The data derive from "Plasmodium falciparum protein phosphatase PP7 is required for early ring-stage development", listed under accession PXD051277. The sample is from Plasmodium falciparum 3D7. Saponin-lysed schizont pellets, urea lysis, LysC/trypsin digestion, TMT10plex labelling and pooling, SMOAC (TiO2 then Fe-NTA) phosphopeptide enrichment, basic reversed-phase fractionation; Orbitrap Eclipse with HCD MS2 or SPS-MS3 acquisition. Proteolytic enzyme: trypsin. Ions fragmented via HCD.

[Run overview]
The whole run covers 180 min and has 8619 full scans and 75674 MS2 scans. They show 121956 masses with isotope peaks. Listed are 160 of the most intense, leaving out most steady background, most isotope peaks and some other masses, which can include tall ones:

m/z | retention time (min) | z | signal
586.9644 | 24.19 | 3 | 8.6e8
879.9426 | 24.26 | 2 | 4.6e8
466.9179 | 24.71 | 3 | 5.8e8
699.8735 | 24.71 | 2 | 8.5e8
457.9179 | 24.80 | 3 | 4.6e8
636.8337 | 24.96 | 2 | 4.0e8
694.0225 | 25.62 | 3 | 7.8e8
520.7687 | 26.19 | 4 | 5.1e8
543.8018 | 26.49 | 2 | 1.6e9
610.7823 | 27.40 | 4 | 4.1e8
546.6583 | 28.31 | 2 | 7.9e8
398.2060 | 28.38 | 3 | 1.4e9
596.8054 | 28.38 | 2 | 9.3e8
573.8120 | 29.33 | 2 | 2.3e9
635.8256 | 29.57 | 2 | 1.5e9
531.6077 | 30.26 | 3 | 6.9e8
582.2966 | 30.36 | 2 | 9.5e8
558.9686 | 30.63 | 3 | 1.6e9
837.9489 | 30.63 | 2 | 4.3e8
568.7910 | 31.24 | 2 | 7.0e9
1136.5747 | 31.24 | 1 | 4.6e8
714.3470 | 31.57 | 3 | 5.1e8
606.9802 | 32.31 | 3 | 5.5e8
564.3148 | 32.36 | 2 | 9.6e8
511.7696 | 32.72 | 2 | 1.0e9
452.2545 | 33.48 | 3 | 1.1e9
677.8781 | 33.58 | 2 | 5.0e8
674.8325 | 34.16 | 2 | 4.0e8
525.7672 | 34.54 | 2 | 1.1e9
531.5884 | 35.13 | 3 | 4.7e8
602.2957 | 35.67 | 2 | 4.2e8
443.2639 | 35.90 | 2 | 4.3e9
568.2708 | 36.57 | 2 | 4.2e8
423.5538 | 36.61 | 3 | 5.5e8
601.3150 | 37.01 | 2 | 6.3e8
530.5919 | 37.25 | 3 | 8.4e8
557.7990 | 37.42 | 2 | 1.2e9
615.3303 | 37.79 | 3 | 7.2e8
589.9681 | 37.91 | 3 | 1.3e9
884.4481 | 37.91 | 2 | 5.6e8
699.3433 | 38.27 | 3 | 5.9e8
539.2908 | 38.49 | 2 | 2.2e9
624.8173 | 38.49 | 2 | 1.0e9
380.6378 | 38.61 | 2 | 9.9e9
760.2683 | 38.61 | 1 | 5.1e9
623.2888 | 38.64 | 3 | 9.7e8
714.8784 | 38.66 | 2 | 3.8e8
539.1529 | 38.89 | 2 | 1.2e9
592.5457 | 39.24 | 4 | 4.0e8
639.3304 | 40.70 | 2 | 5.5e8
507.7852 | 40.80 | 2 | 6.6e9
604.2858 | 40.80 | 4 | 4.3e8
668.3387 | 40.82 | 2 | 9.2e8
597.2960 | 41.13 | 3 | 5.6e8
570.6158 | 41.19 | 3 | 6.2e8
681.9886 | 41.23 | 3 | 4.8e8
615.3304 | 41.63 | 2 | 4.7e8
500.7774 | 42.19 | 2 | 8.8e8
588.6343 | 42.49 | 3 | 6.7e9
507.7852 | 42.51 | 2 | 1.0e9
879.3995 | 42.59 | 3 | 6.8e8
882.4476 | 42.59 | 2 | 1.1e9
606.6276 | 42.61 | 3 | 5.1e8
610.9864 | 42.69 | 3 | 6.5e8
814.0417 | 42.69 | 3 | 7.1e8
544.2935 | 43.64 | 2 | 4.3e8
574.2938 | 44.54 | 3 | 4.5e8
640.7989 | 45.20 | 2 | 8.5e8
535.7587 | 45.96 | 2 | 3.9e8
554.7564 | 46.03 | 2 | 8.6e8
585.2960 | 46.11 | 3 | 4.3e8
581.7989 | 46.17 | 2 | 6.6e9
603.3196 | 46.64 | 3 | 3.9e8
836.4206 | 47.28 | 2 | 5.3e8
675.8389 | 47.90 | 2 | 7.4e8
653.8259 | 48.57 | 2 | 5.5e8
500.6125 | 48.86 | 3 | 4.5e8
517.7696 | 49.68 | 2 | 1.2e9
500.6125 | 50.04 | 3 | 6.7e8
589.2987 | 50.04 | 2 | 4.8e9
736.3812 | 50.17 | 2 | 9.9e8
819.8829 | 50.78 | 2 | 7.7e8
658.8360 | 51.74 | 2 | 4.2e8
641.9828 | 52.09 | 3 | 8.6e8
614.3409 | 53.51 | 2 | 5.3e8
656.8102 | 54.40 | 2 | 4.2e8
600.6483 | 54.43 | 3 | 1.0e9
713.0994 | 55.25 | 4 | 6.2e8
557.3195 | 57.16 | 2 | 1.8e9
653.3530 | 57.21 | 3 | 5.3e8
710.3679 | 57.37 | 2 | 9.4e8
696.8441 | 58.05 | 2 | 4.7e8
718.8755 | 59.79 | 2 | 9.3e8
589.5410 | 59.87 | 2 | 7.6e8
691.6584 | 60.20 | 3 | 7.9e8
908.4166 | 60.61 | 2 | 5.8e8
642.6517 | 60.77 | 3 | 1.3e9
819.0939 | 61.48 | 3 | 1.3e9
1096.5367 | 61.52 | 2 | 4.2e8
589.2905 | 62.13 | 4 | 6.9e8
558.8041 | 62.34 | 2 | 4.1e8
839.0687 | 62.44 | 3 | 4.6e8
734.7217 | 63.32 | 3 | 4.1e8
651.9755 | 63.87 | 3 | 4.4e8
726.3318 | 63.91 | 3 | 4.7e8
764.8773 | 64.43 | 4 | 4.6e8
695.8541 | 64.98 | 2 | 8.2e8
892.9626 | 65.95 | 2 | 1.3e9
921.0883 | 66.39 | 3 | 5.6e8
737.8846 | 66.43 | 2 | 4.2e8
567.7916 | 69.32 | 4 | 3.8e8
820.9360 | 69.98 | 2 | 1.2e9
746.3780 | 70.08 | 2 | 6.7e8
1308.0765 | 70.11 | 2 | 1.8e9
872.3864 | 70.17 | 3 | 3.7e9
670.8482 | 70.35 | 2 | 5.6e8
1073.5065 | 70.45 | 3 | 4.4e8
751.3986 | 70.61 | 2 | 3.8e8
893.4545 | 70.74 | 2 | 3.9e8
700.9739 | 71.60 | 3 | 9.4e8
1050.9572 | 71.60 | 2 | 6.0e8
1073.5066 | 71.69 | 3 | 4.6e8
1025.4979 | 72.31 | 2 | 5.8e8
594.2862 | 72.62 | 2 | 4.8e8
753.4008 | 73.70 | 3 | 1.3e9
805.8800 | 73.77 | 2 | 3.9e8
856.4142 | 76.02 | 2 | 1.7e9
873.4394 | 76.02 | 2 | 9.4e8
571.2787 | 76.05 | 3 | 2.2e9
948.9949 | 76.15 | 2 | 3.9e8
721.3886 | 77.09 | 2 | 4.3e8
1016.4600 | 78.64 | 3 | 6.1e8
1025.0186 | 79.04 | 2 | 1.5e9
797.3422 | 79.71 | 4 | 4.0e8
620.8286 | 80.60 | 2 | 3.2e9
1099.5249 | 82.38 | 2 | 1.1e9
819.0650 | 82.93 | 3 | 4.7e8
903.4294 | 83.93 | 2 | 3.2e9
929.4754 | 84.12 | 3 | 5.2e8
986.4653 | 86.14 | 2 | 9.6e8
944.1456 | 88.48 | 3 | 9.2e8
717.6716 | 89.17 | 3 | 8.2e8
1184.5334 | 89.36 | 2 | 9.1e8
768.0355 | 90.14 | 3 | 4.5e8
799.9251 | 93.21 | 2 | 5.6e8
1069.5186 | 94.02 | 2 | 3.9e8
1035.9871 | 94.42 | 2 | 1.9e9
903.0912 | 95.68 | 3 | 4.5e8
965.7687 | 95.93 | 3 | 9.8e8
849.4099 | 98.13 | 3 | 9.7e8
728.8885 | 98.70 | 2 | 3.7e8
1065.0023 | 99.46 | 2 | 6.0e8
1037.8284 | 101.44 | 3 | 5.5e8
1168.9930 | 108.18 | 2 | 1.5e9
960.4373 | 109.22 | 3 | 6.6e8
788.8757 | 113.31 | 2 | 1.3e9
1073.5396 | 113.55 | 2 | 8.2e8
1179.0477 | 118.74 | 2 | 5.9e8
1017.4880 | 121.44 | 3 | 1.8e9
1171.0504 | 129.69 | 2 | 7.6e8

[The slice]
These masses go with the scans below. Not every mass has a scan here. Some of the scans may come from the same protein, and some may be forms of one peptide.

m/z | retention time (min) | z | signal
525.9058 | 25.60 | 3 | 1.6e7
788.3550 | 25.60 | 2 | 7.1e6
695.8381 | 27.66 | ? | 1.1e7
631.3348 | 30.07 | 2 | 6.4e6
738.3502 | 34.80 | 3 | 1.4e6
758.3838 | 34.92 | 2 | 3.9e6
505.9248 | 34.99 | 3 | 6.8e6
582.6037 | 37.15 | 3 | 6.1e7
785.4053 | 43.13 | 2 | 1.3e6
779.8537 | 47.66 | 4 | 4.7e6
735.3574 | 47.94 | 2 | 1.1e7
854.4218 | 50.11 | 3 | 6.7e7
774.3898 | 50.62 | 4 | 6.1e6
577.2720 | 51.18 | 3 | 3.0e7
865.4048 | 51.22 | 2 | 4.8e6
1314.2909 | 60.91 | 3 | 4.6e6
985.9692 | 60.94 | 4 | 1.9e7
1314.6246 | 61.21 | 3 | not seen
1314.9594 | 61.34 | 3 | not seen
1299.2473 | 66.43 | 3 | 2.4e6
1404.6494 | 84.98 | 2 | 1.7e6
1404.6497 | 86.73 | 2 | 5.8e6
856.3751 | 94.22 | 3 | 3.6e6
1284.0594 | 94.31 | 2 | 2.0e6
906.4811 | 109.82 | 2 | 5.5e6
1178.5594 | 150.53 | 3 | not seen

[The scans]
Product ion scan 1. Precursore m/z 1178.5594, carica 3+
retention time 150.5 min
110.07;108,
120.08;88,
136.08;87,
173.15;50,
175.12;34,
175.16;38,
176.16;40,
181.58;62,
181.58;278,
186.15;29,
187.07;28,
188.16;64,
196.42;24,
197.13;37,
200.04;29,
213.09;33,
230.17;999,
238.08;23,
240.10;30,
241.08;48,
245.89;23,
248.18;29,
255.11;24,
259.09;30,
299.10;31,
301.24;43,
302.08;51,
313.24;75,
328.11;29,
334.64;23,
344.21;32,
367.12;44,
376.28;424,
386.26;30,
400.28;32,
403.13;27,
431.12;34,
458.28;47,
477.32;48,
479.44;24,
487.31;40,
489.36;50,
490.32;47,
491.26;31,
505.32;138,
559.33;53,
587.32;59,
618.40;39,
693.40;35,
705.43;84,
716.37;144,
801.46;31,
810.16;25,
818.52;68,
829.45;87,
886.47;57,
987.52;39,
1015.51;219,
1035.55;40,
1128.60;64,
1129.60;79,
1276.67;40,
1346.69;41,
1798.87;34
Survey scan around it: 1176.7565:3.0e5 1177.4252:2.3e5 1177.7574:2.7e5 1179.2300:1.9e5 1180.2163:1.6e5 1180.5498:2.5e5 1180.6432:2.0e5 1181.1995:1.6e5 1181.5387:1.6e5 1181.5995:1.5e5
Candidates: not identified

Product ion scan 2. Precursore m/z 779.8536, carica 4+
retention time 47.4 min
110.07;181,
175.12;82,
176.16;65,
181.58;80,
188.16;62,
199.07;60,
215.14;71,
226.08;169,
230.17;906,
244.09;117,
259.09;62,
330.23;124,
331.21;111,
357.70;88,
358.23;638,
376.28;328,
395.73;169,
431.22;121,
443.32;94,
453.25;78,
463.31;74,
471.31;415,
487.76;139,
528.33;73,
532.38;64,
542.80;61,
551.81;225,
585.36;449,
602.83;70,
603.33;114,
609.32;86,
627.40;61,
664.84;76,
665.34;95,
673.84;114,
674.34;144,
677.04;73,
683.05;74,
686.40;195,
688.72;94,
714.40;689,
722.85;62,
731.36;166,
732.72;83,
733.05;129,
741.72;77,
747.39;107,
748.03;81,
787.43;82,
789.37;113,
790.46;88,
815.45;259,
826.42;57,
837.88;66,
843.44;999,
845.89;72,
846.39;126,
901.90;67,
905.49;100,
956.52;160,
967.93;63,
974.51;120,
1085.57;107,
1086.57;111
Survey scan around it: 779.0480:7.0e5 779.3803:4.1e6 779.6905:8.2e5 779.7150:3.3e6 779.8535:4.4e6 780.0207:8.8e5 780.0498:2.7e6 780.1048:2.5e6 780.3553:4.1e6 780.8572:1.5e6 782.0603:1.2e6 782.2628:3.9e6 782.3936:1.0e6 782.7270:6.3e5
Candidates:
1. (tmt)-MNY(ph)Y(ph)DEEIFMK(tmt)EDEK(tmt)ER [50%]
2. anything else [50%]
Annotation: y1 at 175.12; whole tag at 230.17; y3²⁺ at 331.21; y4²⁺ at 395.73; y5²⁺ at 453.25; y4 at 790.46; y5 at 905.49; y11²⁺ at 956.52

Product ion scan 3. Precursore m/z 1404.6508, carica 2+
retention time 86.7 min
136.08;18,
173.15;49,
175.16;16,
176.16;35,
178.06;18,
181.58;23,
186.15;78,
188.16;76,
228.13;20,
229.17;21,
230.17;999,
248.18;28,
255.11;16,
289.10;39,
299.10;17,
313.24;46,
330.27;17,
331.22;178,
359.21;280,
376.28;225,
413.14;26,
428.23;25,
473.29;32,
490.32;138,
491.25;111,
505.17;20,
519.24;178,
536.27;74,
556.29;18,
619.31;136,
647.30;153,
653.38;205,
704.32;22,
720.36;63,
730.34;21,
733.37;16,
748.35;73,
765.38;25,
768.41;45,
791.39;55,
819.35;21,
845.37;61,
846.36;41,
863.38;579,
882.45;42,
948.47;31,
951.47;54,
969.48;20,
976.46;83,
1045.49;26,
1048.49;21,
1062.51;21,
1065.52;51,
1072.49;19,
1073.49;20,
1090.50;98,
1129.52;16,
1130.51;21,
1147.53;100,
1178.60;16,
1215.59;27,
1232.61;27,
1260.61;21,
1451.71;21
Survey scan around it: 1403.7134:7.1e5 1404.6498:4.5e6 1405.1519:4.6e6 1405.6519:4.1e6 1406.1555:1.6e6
Candidates:
1. (tmt)-EC(cam)QTDLNGIGTNLNS(ph)NDYNK(tmt) [98%]
Annotation: imm Y at 136.08; int. LN at 228.13; whole tag at 230.17; int. C(cam)Q at 289.10; a1 at 331.22; b1 at 359.21; y1 at 376.28; y2-NH3 at 473.29; y2 at 490.32; a2 at 491.25; int. C(cam)QTD at 505.17; b2 at 519.24; a3 at 619.31; b3 at 647.30; y3 at 653.38; a4 at 720.36; b4-H2O at 730.34; b4 at 748.35; y4 at 768.41; b5-H2O at 845.37; b5-NH3 at 846.36; b5 at 863.38; y5 at 882.45; a6 at 948.47; y6-H3PO4 at 951.47; b6 at 976.46; a7 at 1062.51; y7-H3PO4 at 1065.52; b7-H2O at 1072.49; b7-NH3 at 1073.49; b7 at 1090.50; b8-H2O at 1129.52; b8-NH3 at 1130.51; b8 at 1147.53; y8-H3PO4 at 1178.60; a9 at 1232.61; b9 at 1260.61

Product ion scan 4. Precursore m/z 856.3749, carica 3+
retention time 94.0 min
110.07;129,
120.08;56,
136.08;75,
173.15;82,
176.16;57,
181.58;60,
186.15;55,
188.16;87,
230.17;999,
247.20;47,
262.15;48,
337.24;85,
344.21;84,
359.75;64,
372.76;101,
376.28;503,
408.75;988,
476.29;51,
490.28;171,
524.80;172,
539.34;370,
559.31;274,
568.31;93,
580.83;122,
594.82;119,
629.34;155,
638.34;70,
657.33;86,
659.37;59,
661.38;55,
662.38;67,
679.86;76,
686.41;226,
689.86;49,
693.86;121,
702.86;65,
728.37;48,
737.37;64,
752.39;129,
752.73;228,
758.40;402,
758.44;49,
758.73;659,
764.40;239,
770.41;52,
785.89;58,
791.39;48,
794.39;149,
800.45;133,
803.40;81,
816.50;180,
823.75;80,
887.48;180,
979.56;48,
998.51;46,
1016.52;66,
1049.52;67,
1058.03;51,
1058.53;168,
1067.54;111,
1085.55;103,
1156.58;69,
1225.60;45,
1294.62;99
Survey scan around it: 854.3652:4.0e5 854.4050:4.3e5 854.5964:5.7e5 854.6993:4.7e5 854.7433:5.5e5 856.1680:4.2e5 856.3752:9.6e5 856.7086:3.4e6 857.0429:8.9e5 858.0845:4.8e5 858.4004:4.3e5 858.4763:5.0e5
Candidates:
1. (tmt)-NK(tmt)DYS(ph)S(ph)AS(ph)ESNFYK(tmt) [98%]
Annotation: imm F at 120.08; imm Y at 136.08; whole tag at 230.17; b1 at 344.21; y1 at 376.28; b3²⁺ at 408.75; b4²⁺ at 490.28; b5-H3PO4²⁺ at 524.80; y2 at 539.34; y3 at 686.41; y4 at 800.45; b3 at 816.50; y5 at 887.48; b4 at 979.56; y6-H2O at 998.51; y6 at 1016.52; y7-H3PO4 at 1085.55; y8-H3PO4 at 1156.58

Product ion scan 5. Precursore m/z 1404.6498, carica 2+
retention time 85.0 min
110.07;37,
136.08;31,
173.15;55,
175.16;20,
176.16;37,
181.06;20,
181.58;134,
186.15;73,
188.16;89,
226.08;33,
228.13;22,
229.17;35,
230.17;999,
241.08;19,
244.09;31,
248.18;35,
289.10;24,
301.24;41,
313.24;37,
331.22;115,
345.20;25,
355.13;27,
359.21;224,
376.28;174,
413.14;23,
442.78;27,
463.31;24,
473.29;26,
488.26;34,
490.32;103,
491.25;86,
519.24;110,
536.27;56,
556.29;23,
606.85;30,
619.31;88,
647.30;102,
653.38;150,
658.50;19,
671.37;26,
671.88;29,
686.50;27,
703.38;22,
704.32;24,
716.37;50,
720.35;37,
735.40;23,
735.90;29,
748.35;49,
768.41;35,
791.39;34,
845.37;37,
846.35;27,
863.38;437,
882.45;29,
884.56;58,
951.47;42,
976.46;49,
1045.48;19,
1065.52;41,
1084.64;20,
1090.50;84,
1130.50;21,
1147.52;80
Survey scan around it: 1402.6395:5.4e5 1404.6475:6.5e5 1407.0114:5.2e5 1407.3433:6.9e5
Same precursor as scan 3, but 2 min earlier. Shared peaks include scan 3's b6, b7, b8, y1, y2, y3, y4 and y5.
Candidates:
1. (tmt)-EC(cam)QTDLNGIGTNLNS(ph)NDYNK(tmt) [99%]
Annotation: imm Y at 136.08; int. LN at 228.13; whole tag at 230.17; int. C(cam)Q at 289.10; a1 at 331.22; b1 at 359.21; y1 at 376.28; y2-NH3 at 473.29; y2 at 490.32; a2 at 491.25; b2 at 519.24; a3 at 619.31; b3 at 647.30; y3 at 653.38; a4 at 720.35; b4 at 748.35; y4 at 768.41; b5-H2O at 845.37; b5-NH3 at 846.35; b5 at 863.38; y5 at 882.45; y6-H3PO4 at 951.47; b6 at 976.46; y7-H3PO4 at 1065.52; b7 at 1090.50; b8-NH3 at 1130.50; b8 at 1147.52

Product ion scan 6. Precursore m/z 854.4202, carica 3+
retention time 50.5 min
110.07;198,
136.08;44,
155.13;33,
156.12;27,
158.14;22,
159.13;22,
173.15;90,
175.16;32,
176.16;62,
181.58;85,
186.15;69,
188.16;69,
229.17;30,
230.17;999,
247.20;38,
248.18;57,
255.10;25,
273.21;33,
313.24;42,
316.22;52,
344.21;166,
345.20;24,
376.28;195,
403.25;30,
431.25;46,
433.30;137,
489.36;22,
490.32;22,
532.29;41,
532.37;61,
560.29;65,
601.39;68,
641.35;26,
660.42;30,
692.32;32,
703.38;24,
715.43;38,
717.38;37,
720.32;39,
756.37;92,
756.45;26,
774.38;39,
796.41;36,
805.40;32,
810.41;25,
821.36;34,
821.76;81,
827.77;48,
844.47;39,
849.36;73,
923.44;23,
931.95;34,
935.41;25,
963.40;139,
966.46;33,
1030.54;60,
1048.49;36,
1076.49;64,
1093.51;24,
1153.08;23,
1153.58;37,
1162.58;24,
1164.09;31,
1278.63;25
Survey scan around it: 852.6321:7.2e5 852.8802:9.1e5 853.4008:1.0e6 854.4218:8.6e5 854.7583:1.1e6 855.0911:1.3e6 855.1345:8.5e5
Candidates:
1. (tmt)-NSEC(cam)ENIK(tmt)GEENS(ph)VGK(tmt) [99%]
Annotation: whole tag at 230.17; a1 at 316.22; b1 at 344.21; y1 at 376.28; a2 at 403.25; b2 at 431.25; y2 at 433.30; a3 at 532.29; y3 at 532.37; b3 at 560.29; y4-H3PO4 at 601.39; a4 at 692.32; y5-H3PO4 at 715.43; b8²⁺ at 717.38; b4 at 720.32; b10²⁺ at 810.41; a5 at 821.36; p-H3PO4³⁺ at 821.76; y6-H3PO4 at 844.47; b5 at 849.36; b12-NH3²⁺ at 923.44; b12²⁺ at 931.95; a6 at 935.41; b6 at 963.40; b13-H3PO4²⁺ at 966.46; y8-H3PO4 at 1030.54; a7 at 1048.49; b7 at 1076.49

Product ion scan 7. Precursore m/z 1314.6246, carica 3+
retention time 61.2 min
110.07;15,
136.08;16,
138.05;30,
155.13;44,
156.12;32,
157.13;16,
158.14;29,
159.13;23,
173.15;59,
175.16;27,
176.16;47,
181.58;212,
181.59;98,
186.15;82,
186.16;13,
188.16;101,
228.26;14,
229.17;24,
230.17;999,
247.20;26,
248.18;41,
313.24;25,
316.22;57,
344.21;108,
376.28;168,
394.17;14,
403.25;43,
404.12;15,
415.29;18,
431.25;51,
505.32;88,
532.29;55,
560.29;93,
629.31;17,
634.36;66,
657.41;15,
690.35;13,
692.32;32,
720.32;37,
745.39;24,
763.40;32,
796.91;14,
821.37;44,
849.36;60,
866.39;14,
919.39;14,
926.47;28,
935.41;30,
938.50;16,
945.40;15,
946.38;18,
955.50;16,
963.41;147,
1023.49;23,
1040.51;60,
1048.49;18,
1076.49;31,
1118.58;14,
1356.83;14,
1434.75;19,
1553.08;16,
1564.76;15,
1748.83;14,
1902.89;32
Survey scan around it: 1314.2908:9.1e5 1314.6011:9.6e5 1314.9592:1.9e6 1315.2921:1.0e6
Candidates:
1. (tmt)-NSEC(cam)ENIK(tmt)GEENS(ph)VGK(tmt)ENDNYEEEK(tmt) picked at isotope +1 [95%]
Annotation: imm Y at 136.08; whole tag at 230.17; a1 at 316.22; b1 at 344.21; y1 at 376.28; a2 at 403.25; int. C(cam)EN at 404.12; b2 at 431.25; y2 at 505.32; a3 at 532.29; b3 at 560.29; y3 at 634.36; int. IK(tmt)GE at 657.41; a4 at 692.32; b4 at 720.32; y4-H2O at 745.39; y4 at 763.40; a5 at 821.37; b5 at 849.36; y5 at 926.47; a6 at 935.41; b6-H2O at 945.40; b6-NH3 at 946.38; b6 at 963.41; y6-NH3 at 1023.49; y6 at 1040.51; a7 at 1048.49; b7 at 1076.49

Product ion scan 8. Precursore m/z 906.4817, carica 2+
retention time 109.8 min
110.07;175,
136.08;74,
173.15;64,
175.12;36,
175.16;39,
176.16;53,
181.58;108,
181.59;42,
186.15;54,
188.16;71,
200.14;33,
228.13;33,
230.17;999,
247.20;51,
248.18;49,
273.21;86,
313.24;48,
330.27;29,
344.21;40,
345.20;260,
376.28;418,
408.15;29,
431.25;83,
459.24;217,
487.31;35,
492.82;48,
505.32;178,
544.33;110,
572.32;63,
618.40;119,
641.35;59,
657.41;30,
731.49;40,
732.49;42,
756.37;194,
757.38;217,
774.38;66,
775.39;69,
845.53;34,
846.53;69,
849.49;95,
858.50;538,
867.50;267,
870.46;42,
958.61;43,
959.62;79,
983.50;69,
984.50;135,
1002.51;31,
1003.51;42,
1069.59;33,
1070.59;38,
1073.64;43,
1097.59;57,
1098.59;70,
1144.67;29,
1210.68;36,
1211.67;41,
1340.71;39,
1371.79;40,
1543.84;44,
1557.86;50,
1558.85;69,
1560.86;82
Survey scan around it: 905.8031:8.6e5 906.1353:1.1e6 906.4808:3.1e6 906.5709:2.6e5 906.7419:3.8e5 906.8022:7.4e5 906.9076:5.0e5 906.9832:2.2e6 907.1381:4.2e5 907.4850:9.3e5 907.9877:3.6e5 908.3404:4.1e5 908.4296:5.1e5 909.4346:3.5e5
Candidates:
1. (tmt)-DNIS(ph)DINIIEK(tmt) [99%]
Annotation: whole tag at 230.17; b1 at 345.20; y1 at 376.28; a2 at 431.25; b2 at 459.24; y2-H2O at 487.31; y2 at 505.32; a3 at 544.33; b3 at 572.32; y3 at 618.40; b4-H3PO4 at 641.35; y4 at 731.49; b5-H3PO4 at 756.37; y5 at 845.53; y6 at 958.61; b7-H3PO4 at 983.50; y7 at 1073.64

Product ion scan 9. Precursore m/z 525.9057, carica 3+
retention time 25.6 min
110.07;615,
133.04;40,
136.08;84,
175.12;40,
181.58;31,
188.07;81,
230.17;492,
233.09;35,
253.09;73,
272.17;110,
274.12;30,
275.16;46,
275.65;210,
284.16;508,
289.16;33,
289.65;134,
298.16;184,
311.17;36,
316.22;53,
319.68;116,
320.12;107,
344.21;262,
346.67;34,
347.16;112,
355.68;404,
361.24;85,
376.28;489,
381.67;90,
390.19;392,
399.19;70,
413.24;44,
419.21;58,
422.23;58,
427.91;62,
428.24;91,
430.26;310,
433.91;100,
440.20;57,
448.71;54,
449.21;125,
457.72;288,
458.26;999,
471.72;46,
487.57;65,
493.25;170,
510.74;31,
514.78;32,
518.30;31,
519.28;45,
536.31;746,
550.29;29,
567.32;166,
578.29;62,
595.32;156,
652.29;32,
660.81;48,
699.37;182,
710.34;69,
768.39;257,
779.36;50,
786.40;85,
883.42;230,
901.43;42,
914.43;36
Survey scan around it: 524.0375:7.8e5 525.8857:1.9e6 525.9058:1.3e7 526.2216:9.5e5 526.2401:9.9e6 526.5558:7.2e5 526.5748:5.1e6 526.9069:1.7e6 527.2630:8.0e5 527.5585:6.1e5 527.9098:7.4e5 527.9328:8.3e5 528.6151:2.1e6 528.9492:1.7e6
Candidates:
1. (tmt)-NNHDS(ph)YC(cam)K(tmt) [99%]
Annotation: imm H at 110.07; imm C(cam) at 133.04; imm Y at 136.08; whole tag at 230.17; int. HD at 253.09; b3-H2O²⁺ at 289.16; b3-NH3²⁺ at 289.65; b3²⁺ at 298.16; a1 at 316.22; b1 at 344.21; b4-H2O²⁺ at 346.67; b4-NH3²⁺ at 347.16; b4²⁺ at 355.68; y1 at 376.28; b5-H3PO4²⁺ at 390.19; a2 at 430.26; b2 at 458.26; b6-H3PO4²⁺ at 471.72; p-H3PO4³⁺ at 493.25; y6-H3PO4²⁺ at 510.74; y2-H2O at 518.30; y2-NH3 at 519.28; y2 at 536.31; a3 at 567.32; b3-NH3 at 578.29; b3 at 595.32; y3 at 699.37; b4 at 710.34; y4-H3PO4 at 768.39; b5-H3PO4 at 779.36; y5-H3PO4 at 883.42

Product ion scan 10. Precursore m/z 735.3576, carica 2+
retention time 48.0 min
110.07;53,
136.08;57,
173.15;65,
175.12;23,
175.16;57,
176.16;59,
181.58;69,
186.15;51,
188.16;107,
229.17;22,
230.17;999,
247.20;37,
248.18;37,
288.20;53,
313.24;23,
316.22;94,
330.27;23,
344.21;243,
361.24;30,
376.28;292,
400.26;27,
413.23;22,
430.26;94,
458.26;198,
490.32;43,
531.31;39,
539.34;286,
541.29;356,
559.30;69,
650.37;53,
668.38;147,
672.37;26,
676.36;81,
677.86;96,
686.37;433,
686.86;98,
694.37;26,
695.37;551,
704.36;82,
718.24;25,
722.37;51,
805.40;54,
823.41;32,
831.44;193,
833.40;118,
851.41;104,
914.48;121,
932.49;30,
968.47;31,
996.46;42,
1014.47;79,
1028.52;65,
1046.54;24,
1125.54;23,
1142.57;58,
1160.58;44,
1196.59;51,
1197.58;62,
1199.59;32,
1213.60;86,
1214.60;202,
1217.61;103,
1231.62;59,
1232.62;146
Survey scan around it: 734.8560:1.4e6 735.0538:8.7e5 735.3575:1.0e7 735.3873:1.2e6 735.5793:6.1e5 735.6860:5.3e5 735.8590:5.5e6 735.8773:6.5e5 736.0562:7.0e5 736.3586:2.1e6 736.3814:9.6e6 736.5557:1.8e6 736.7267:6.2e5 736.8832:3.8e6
Candidates:
1. (tmt)-NNT(ph)YEYK(tmt) [99%]
Annotation: imm Y at 136.08; whole tag at 230.17; a1 at 316.22; b1 at 344.21; y1 at 376.28; a2 at 430.26; b2 at 458.26; y2 at 539.34; b3-H3PO4 at 541.29; y3-H2O at 650.37; y3 at 668.38; p-H3PO4²⁺ at 686.37; b4-H3PO4 at 704.36; y4 at 831.44; b5-H3PO4 at 833.40; y5-H3PO4 at 914.48; b6-H3PO4 at 996.46; y6-H3PO4 at 1028.52

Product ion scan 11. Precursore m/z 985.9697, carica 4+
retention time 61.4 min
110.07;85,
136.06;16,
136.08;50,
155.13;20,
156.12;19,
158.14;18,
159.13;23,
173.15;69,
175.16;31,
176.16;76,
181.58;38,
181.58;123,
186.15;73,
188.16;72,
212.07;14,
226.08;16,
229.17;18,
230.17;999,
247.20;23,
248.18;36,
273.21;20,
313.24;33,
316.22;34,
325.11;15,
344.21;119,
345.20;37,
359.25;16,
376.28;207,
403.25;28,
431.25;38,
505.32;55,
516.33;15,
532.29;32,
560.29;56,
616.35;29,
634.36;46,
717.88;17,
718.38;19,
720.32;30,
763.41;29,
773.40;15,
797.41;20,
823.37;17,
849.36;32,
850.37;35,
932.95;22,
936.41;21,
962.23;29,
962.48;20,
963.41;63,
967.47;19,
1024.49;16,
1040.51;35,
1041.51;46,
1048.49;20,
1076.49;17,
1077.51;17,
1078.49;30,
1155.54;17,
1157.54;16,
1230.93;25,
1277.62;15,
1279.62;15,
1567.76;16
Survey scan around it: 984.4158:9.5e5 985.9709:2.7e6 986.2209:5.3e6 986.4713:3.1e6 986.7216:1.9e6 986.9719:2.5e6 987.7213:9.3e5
Compared with scan 6, this peptide measures about 1379.61 Da heavier. Recurring here: that scan's b1, b2, b3, b4, b5, b6, b7 and y1.
Candidates:
1. (tmt)-NSEC(cam)ENIK(tmt)GEENS(ph)VGK(tmt)ENDNYEEEK(tmt) [98%]
Annotation: imm Y at 136.08; whole tag at 230.17; a1 at 316.22; b1 at 344.21; y1-NH3 at 359.25; y1 at 376.28; a2 at 403.25; b2 at 431.25; y2 at 505.32; a3 at 532.29; b3 at 560.29; y3-H2O at 616.35; y3 at 634.36; b4 at 720.32; y4 at 763.41; b5 at 849.36; b5 13C at 850.37; b6 at 963.41; y6 at 1040.51; y6 13C at 1041.51; a7 at 1048.49; b7 at 1076.49; b7 13C at 1077.51; y7 at 1155.54

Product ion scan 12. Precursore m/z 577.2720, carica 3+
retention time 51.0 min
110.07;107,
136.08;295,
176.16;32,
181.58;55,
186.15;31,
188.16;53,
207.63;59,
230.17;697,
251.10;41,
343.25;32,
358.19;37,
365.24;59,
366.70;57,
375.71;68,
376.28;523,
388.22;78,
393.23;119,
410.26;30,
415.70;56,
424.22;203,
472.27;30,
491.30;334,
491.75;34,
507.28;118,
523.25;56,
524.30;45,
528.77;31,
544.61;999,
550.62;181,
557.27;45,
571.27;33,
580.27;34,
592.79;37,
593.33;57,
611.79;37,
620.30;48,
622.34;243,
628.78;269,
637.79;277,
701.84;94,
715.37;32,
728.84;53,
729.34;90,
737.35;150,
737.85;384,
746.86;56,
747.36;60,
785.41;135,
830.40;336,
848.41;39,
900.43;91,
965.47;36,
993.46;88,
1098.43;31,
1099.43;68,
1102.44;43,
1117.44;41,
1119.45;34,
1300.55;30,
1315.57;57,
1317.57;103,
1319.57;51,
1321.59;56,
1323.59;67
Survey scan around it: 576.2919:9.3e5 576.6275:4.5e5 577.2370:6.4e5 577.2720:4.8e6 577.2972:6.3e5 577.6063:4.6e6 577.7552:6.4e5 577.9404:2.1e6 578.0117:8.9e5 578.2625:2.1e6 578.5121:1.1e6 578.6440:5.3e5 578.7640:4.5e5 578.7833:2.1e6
Candidates:
1. (tmt)-YNS(ph)RDYMDK(tmt) [99%]
Annotation: imm Y at 136.08; whole tag at 230.17; a1 at 365.24; b4-H3PO4²⁺ at 366.70; y1 at 376.28; b1 at 393.23; b5-H3PO4²⁺ at 424.22; y2 at 491.30; b2 at 507.28; y6²⁺ at 528.77; p-H3PO4³⁺ at 544.61; p-H2O³⁺ at 571.27; y8-H3PO4²⁺ at 620.30; y3 at 622.34; b8-H3PO4²⁺ at 628.78; y4 at 785.41; y5 at 900.43; y8-H2O at 1319.57

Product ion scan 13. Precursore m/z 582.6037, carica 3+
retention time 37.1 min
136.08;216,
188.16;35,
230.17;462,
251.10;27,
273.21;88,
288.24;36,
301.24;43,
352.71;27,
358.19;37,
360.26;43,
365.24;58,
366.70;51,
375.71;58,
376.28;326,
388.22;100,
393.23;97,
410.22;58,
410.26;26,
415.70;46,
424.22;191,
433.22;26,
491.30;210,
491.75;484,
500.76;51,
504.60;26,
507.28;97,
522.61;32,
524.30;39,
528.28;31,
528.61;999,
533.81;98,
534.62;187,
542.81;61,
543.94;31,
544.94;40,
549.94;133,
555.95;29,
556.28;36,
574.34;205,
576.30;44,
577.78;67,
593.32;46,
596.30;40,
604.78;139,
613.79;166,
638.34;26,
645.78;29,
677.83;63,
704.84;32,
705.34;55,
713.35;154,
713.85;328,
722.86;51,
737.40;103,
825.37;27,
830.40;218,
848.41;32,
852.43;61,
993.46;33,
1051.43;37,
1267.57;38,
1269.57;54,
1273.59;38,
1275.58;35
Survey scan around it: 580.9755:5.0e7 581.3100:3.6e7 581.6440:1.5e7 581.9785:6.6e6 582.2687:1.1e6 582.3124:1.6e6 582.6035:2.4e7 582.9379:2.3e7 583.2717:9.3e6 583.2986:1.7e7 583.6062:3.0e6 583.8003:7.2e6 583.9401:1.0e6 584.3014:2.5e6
Against scan 12, this peptide measures about 16.00 Da heavier. Shared peaks include that scan's b1, b2, y1 and y2. Shifted by that mass: that scan's y3 to 638.34.
Candidates:
1. (tmt)-YNSRDY(ph)M(ox)DK(tmt) [55%]
2. (tmt)-YNS(ph)RDYM(ox)DK(tmt) [45%]
Annotation (top candidate): imm Y at 136.08; whole tag at 230.17; a1 at 365.24; b4-H2O²⁺ at 366.70; b4²⁺ at 375.71; y1 at 376.28; b1 at 393.23; b5-H2O²⁺ at 424.22; b5²⁺ at 433.22; y2 at 491.30; b2 at 507.28; p-H3PO4³⁺ at 549.94; y3-CH4SO at 574.34; b3-H2O at 576.30; y3 at 638.34; b5-NH3 at 848.41

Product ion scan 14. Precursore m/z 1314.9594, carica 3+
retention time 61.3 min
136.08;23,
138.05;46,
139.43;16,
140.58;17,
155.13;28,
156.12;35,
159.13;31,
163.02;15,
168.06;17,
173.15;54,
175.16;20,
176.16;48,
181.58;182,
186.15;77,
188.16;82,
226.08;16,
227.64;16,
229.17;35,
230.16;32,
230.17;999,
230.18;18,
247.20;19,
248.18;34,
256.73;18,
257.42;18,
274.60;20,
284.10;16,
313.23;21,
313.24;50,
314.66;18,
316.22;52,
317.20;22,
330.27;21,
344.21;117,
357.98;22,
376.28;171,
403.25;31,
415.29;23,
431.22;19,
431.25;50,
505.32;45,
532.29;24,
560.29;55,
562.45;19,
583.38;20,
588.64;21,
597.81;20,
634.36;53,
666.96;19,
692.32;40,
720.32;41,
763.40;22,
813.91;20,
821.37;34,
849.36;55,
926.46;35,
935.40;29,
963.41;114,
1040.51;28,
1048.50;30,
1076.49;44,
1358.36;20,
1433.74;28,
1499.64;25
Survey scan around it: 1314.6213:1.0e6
Candidates:
1. (tmt)-NSEC(cam)ENIK(tmt)GEENS(ph)VGK(tmt)ENDNYEEEK(tmt) picked at isotope +2 [95%]
Annotation: imm Y at 136.08; whole tag at 230.17; a1 at 316.22; b1 at 344.21; y1 at 376.28; a2 at 403.25; b2 at 431.25; y2 at 505.32; a3 at 532.29; b3 at 560.29; y3 at 634.36; a4 at 692.32; b4 at 720.32; y4 at 763.40; a5 at 821.37; b5 at 849.36; y5 at 926.46; a6 at 935.40; b6 at 963.41; y6 at 1040.51; a7 at 1048.50; b7 at 1076.49; b8 at 1433.74

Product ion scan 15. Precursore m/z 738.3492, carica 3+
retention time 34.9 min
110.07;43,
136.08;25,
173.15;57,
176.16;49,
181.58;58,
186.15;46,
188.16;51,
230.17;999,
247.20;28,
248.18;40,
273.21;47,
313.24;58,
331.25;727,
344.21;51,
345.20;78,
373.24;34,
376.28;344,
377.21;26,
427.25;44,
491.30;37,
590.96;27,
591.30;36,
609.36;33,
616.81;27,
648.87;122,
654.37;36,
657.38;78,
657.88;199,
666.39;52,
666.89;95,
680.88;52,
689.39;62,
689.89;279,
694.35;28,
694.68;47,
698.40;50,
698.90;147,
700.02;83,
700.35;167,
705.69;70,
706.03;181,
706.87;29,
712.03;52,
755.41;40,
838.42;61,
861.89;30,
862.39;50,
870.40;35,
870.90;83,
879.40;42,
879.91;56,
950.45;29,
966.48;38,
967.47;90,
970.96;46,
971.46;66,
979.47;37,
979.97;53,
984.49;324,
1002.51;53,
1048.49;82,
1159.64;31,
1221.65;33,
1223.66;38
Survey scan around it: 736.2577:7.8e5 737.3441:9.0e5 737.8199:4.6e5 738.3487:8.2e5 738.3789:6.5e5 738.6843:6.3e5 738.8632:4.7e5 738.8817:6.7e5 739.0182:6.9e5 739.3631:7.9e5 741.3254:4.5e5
Candidates:
1. (tmt)-DYNRRNNS(ph)ETYDK(tmt) [65%]
2. (tmt)-DY(ph)NRRNNSETYDK(tmt) [10%]
3. anything else [25%]
Annotation (top candidate): imm Y at 136.08; whole tag at 230.17; b1 at 345.20; y1 at 376.28; y2 at 491.30; y3 at 654.37; p-H3PO4³⁺ at 705.69; y4 at 755.41; b12-H3PO4²⁺ at 870.40

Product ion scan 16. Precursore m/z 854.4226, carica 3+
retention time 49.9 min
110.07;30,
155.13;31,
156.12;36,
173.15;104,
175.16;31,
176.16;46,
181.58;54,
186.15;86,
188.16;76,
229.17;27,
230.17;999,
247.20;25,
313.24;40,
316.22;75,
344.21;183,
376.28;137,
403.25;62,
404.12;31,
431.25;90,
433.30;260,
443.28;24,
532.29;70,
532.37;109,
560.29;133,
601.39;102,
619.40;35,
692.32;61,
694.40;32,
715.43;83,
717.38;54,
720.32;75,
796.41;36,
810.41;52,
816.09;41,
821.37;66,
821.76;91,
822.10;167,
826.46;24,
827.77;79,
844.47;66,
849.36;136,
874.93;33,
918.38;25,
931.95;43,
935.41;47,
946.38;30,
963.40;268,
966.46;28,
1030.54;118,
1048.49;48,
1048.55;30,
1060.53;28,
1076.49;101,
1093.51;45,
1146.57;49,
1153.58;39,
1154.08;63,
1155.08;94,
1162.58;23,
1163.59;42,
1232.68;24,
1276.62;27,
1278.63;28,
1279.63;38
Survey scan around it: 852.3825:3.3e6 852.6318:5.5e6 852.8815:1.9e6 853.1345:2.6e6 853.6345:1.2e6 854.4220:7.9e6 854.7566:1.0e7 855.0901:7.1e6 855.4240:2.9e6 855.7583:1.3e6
The same precursor as scan 6. Recurring here: that scan's b6, b7, b8²⁺, b10²⁺, b12²⁺, y1, y2 and y3.
Candidates:
1. (tmt)-NSEC(cam)ENIK(tmt)GEENS(ph)VGK(tmt) [99%]
Annotation: whole tag at 230.17; a1 at 316.22; b1 at 344.21; y1 at 376.28; a2 at 403.25; int. C(cam)EN at 404.12; b2 at 431.25; y2 at 433.30; a3 at 532.29; y3 at 532.37; b3 at 560.29; y4-H3PO4 at 601.39; a4 at 692.32; y9-H3PO4²⁺ at 694.40; y5-H3PO4 at 715.43; b8²⁺ at 717.38; b4 at 720.32; b10²⁺ at 810.41; a5 at 821.37; p-H3PO4³⁺ at 821.76; p-H3PO4³⁺ 13C at 822.10; y6-H3PO4 at 844.47; b5 at 849.36; b11²⁺ at 874.93; b12²⁺ at 931.95; a6 at 935.41; b6-NH3 at 946.38; b6 at 963.40; b13-H3PO4²⁺ at 966.46; y8-H3PO4 at 1030.54; a7 at 1048.49; y15-H3PO4²⁺ at 1060.53; b7 at 1076.49

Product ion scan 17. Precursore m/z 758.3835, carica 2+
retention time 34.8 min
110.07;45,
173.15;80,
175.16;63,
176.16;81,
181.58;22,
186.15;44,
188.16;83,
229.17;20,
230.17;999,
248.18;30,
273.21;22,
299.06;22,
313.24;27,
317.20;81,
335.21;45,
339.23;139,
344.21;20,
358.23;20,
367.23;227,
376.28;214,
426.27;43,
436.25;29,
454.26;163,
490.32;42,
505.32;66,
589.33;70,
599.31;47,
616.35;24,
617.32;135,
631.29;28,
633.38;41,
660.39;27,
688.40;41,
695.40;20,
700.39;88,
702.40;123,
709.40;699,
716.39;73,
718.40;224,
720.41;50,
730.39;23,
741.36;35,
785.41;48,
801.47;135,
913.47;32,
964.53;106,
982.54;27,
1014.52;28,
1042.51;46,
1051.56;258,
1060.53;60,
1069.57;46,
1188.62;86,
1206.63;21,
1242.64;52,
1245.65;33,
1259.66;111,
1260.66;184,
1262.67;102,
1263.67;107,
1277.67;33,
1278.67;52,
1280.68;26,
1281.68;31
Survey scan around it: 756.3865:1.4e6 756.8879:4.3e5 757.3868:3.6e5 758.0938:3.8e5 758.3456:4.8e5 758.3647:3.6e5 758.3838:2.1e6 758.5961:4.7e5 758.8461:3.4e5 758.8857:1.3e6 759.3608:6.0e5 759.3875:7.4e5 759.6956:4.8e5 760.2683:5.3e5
Candidates:
1. (tmt)-HSYVS(ph)QEK(tmt) [99%]
Annotation: imm H at 110.07; whole tag at 230.17; a1 at 339.23; b1 at 367.23; y1 at 376.28; a2 at 426.27; b2-H2O at 436.25; b2 at 454.26; y2 at 505.32; a3 at 589.33; b3-H2O at 599.31; y3-NH3 at 616.35; b3 at 617.32; y3 at 633.38; a4 at 688.40; y4-H3PO4 at 702.40; p-H3PO4²⁺ at 709.40; b4 at 716.39; b5-H3PO4 at 785.41; y5-H3PO4 at 801.47; b6-H3PO4 at 913.47; y6-H3PO4 at 964.53; b7-H3PO4 at 1042.51; y7-H3PO4 at 1051.56

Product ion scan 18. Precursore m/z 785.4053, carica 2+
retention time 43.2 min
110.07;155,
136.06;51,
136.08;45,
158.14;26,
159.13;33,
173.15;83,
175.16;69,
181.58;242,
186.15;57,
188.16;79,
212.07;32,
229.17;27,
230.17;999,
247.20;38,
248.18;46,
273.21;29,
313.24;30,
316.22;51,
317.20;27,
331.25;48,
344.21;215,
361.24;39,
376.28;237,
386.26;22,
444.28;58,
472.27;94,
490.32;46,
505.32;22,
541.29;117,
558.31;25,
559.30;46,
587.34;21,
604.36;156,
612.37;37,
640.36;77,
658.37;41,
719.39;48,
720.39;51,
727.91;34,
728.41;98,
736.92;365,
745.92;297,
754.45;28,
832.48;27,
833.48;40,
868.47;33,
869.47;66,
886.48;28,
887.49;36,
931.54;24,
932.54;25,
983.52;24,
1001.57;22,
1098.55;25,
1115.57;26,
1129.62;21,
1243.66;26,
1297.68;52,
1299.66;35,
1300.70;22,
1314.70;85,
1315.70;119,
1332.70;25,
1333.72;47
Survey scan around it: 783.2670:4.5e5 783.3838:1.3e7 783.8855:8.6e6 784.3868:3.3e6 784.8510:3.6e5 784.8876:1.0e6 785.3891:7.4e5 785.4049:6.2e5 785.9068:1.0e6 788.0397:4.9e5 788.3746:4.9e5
Candidates:
1. (tmt)-NQS(ph)VIDNNK(tmt) [99%]
Annotation: whole tag at 230.17; a1 at 316.22; b1 at 344.21; y1 at 376.28; a2 at 444.28; b2 at 472.27; y2 at 490.32; b3-H3PO4 at 541.29; y3-NH3 at 587.34; y3 at 604.36; b4-H3PO4 at 640.36; y4 at 719.39; y5 at 832.48; b6-H3PO4 at 868.47; y6 at 931.54; y6 13C at 932.54; y7 at 1098.55

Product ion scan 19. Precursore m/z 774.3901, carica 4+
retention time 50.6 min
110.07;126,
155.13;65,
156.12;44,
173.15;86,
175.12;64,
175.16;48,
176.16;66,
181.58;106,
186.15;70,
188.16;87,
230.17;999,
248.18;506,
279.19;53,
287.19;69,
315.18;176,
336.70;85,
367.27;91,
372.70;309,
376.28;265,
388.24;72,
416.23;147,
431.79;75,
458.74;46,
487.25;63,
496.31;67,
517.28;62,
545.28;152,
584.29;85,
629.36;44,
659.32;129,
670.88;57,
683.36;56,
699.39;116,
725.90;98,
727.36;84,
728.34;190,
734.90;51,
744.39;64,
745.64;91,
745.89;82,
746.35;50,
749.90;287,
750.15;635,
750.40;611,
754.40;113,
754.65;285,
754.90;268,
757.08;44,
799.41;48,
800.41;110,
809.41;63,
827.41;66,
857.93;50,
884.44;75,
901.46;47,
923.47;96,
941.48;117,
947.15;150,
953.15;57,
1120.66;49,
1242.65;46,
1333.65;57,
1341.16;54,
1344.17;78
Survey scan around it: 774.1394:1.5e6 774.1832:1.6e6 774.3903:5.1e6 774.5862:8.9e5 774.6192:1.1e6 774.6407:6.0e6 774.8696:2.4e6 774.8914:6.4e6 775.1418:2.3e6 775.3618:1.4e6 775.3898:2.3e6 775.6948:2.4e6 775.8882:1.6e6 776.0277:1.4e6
Candidates:
1. (tmt)-GEENS(ph)VGK(tmt)ENDNYEEEK(tmt)K(tmt) [85%]
2. (tmt)-GEENSVGK(tmt)ENDNY(ph)EEEK(tmt)K(tmt) [10%]
Annotation (top candidate): whole tag at 230.17; b1 at 287.19; y2²⁺ at 367.27; y1 at 376.28; a2 at 388.24; b2 at 416.23; y3²⁺ at 431.79; y4²⁺ at 496.31; a3 at 517.28; b3 at 545.28; b4 at 659.32; y7²⁺ at 699.39; b5-H3PO4 at 728.34; p-H3PO4⁴⁺ at 749.90; p-H3PO4⁴⁺ 13C at 750.15; p-H3PO4⁴⁺ 13C2 at 750.40; y13³⁺ at 757.08; b11-H3PO4²⁺ at 800.41; b6-H3PO4 at 827.41; b7-H3PO4 at 884.44; y5 at 1120.66

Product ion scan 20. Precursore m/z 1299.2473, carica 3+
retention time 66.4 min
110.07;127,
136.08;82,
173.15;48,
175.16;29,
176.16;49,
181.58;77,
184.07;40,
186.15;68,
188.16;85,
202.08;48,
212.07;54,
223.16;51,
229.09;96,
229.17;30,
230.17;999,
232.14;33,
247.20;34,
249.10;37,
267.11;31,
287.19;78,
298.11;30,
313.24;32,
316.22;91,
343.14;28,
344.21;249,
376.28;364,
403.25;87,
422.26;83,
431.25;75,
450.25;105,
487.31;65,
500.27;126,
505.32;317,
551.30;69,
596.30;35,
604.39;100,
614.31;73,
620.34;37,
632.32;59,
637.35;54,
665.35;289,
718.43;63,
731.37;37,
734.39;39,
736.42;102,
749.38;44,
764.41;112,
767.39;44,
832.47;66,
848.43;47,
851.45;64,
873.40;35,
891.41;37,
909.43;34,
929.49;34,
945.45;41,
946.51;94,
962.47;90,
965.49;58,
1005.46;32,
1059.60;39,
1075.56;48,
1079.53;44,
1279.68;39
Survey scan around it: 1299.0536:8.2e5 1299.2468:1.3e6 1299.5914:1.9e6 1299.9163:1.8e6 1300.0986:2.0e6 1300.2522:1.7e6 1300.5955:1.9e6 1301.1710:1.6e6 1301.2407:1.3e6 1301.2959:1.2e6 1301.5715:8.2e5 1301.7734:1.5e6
Candidates:
1. (tmt)-GYTNVSNNS(ph)FNNSNIYNNNNEHINNNDEK(tmt) [50%]
2. (tmt)-GYTNVSNNSFNNS(ph)NIYNNNNEHINNNDEK(tmt) [35%]
3. (tmt)-GYTNVSNNSFNNSNIY(ph)NNNNEHINNNDEK(tmt) [10%]
Annotation (top candidate): imm H at 110.07; imm Y at 136.08; whole tag at 230.17; b1 at 287.19; int. NNN at 343.14; y1 at 376.28; a2 at 422.26; b2 at 450.25; y2-H2O at 487.31; y2 at 505.32; b3 at 551.30; y3 at 620.34; a4 at 637.35; b4 at 665.35; y4 at 734.39; a5 at 736.42; b5 at 764.41; y5 at 848.43; b6 at 851.45; y6-NH3 at 945.45; y6 at 962.47; b7 at 965.49; y7 at 1075.56; b8 at 1079.53

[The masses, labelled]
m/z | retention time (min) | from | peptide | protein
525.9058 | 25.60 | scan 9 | (tmt)-NNHDS(ph)YC(cam)K(tmt) | Ran-binding protein, putative (Q8IDG6)
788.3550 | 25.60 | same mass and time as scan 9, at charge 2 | (tmt)-NNHDS(ph)YC(cam)K(tmt) | Ran-binding protein, putative (Q8IDG6)
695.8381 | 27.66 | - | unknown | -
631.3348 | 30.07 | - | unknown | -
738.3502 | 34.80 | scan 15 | (tmt)-DYNRRNNS(ph)ETYDK(tmt) (uncertain) | Ran-binding protein, putative (Q8IDG6), if the peptide is right
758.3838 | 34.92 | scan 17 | (tmt)-HSYVS(ph)QEK(tmt) | Ran-binding protein, putative (Q8IDG6)
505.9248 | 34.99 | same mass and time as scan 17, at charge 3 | (tmt)-HSYVS(ph)QEK(tmt) | Ran-binding protein, putative (Q8IDG6)
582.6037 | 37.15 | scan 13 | (tmt)-YNSRDY(ph)M(ox)DK(tmt) (site uncertain) | Ran-binding protein, putative (Q8IDG6)
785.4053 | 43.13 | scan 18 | (tmt)-NQS(ph)VIDNNK(tmt) | Ran-binding protein, putative (Q8IDG6)
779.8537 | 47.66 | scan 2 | (tmt)-MNY(ph)Y(ph)DEEIFMK(tmt)EDEK(tmt)ER (only a guess) | Uncharacterized protein (Q8IE74), if the peptide is right
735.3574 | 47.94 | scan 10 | (tmt)-NNT(ph)YEYK(tmt) | Ran-binding protein, putative (Q8IDG6)
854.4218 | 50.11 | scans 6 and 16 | (tmt)-NSEC(cam)ENIK(tmt)GEENS(ph)VGK(tmt) | Eukaryotic translation initiation factor 2A (Q8IL87)
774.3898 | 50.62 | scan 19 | (tmt)-GEENS(ph)VGK(tmt)ENDNYEEEK(tmt)K(tmt) (site uncertain) | Eukaryotic translation initiation factor 2A (Q8IL87)
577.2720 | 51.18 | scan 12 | (tmt)-YNS(ph)RDYMDK(tmt) | Ran-binding protein, putative (Q8IDG6)
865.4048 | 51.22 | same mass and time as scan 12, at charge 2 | (tmt)-YNS(ph)RDYMDK(tmt) | Ran-binding protein, putative (Q8IDG6)
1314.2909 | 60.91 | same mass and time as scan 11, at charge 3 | (tmt)-NSEC(cam)ENIK(tmt)GEENS(ph)VGK(tmt)ENDNYEEEK(tmt) | Eukaryotic translation initiation factor 2A (Q8IL87)
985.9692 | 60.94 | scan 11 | (tmt)-NSEC(cam)ENIK(tmt)GEENS(ph)VGK(tmt)ENDNYEEEK(tmt) | Eukaryotic translation initiation factor 2A (Q8IL87)
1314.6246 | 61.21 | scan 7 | (tmt)-NSEC(cam)ENIK(tmt)GEENS(ph)VGK(tmt)ENDNYEEEK(tmt) picked at isotope +1 | Eukaryotic translation initiation factor 2A (Q8IL87)
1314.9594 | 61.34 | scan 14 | (tmt)-NSEC(cam)ENIK(tmt)GEENS(ph)VGK(tmt)ENDNYEEEK(tmt) picked at isotope +2 | Eukaryotic translation initiation factor 2A (Q8IL87)
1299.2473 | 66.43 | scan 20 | (tmt)-GYTNVSNNS(ph)FNNSNIYNNNNEHINNNDEK(tmt) (site uncertain) | Ran-binding protein, putative (Q8IDG6)
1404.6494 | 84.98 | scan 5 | (tmt)-EC(cam)QTDLNGIGTNLNS(ph)NDYNK(tmt) | Translation initiation factor SUI1, putative (Q8I375)
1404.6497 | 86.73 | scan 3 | (tmt)-EC(cam)QTDLNGIGTNLNS(ph)NDYNK(tmt) | Translation initiation factor SUI1, putative (Q8I375)
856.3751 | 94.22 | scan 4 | (tmt)-NK(tmt)DYS(ph)S(ph)AS(ph)ESNFYK(tmt) | Ran-binding protein, putative (Q8IDG6)
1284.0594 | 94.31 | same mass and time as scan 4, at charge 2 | (tmt)-NK(tmt)DYS(ph)S(ph)AS(ph)ESNFYK(tmt) | Ran-binding protein, putative (Q8IDG6)
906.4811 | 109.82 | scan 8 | (tmt)-DNIS(ph)DINIIEK(tmt) | Ran-binding protein, putative (Q8IDG6)
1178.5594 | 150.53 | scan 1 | unknown | -

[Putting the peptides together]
- Scans 4, 8, 9, 10, 12, 13, 17, 18 and 20: 8 peptides of Ran-binding protein, putative (PF3D7_1353400, Q8IDG6). These scans cover residues 10-17, 45-53, 61-69, 175-182, 253-266, 272-278, 1025-1035 and 1085-1113 of its 1164 residues. Scan 15 may belong here too.
- Scans 6, 7, 11, 14, 16 and 19: 3 peptides of Eukaryotic translation initiation factor 2A (PF3D7_1438000, Q8IL87). These scans cover residues 207-232 of its 661 residues.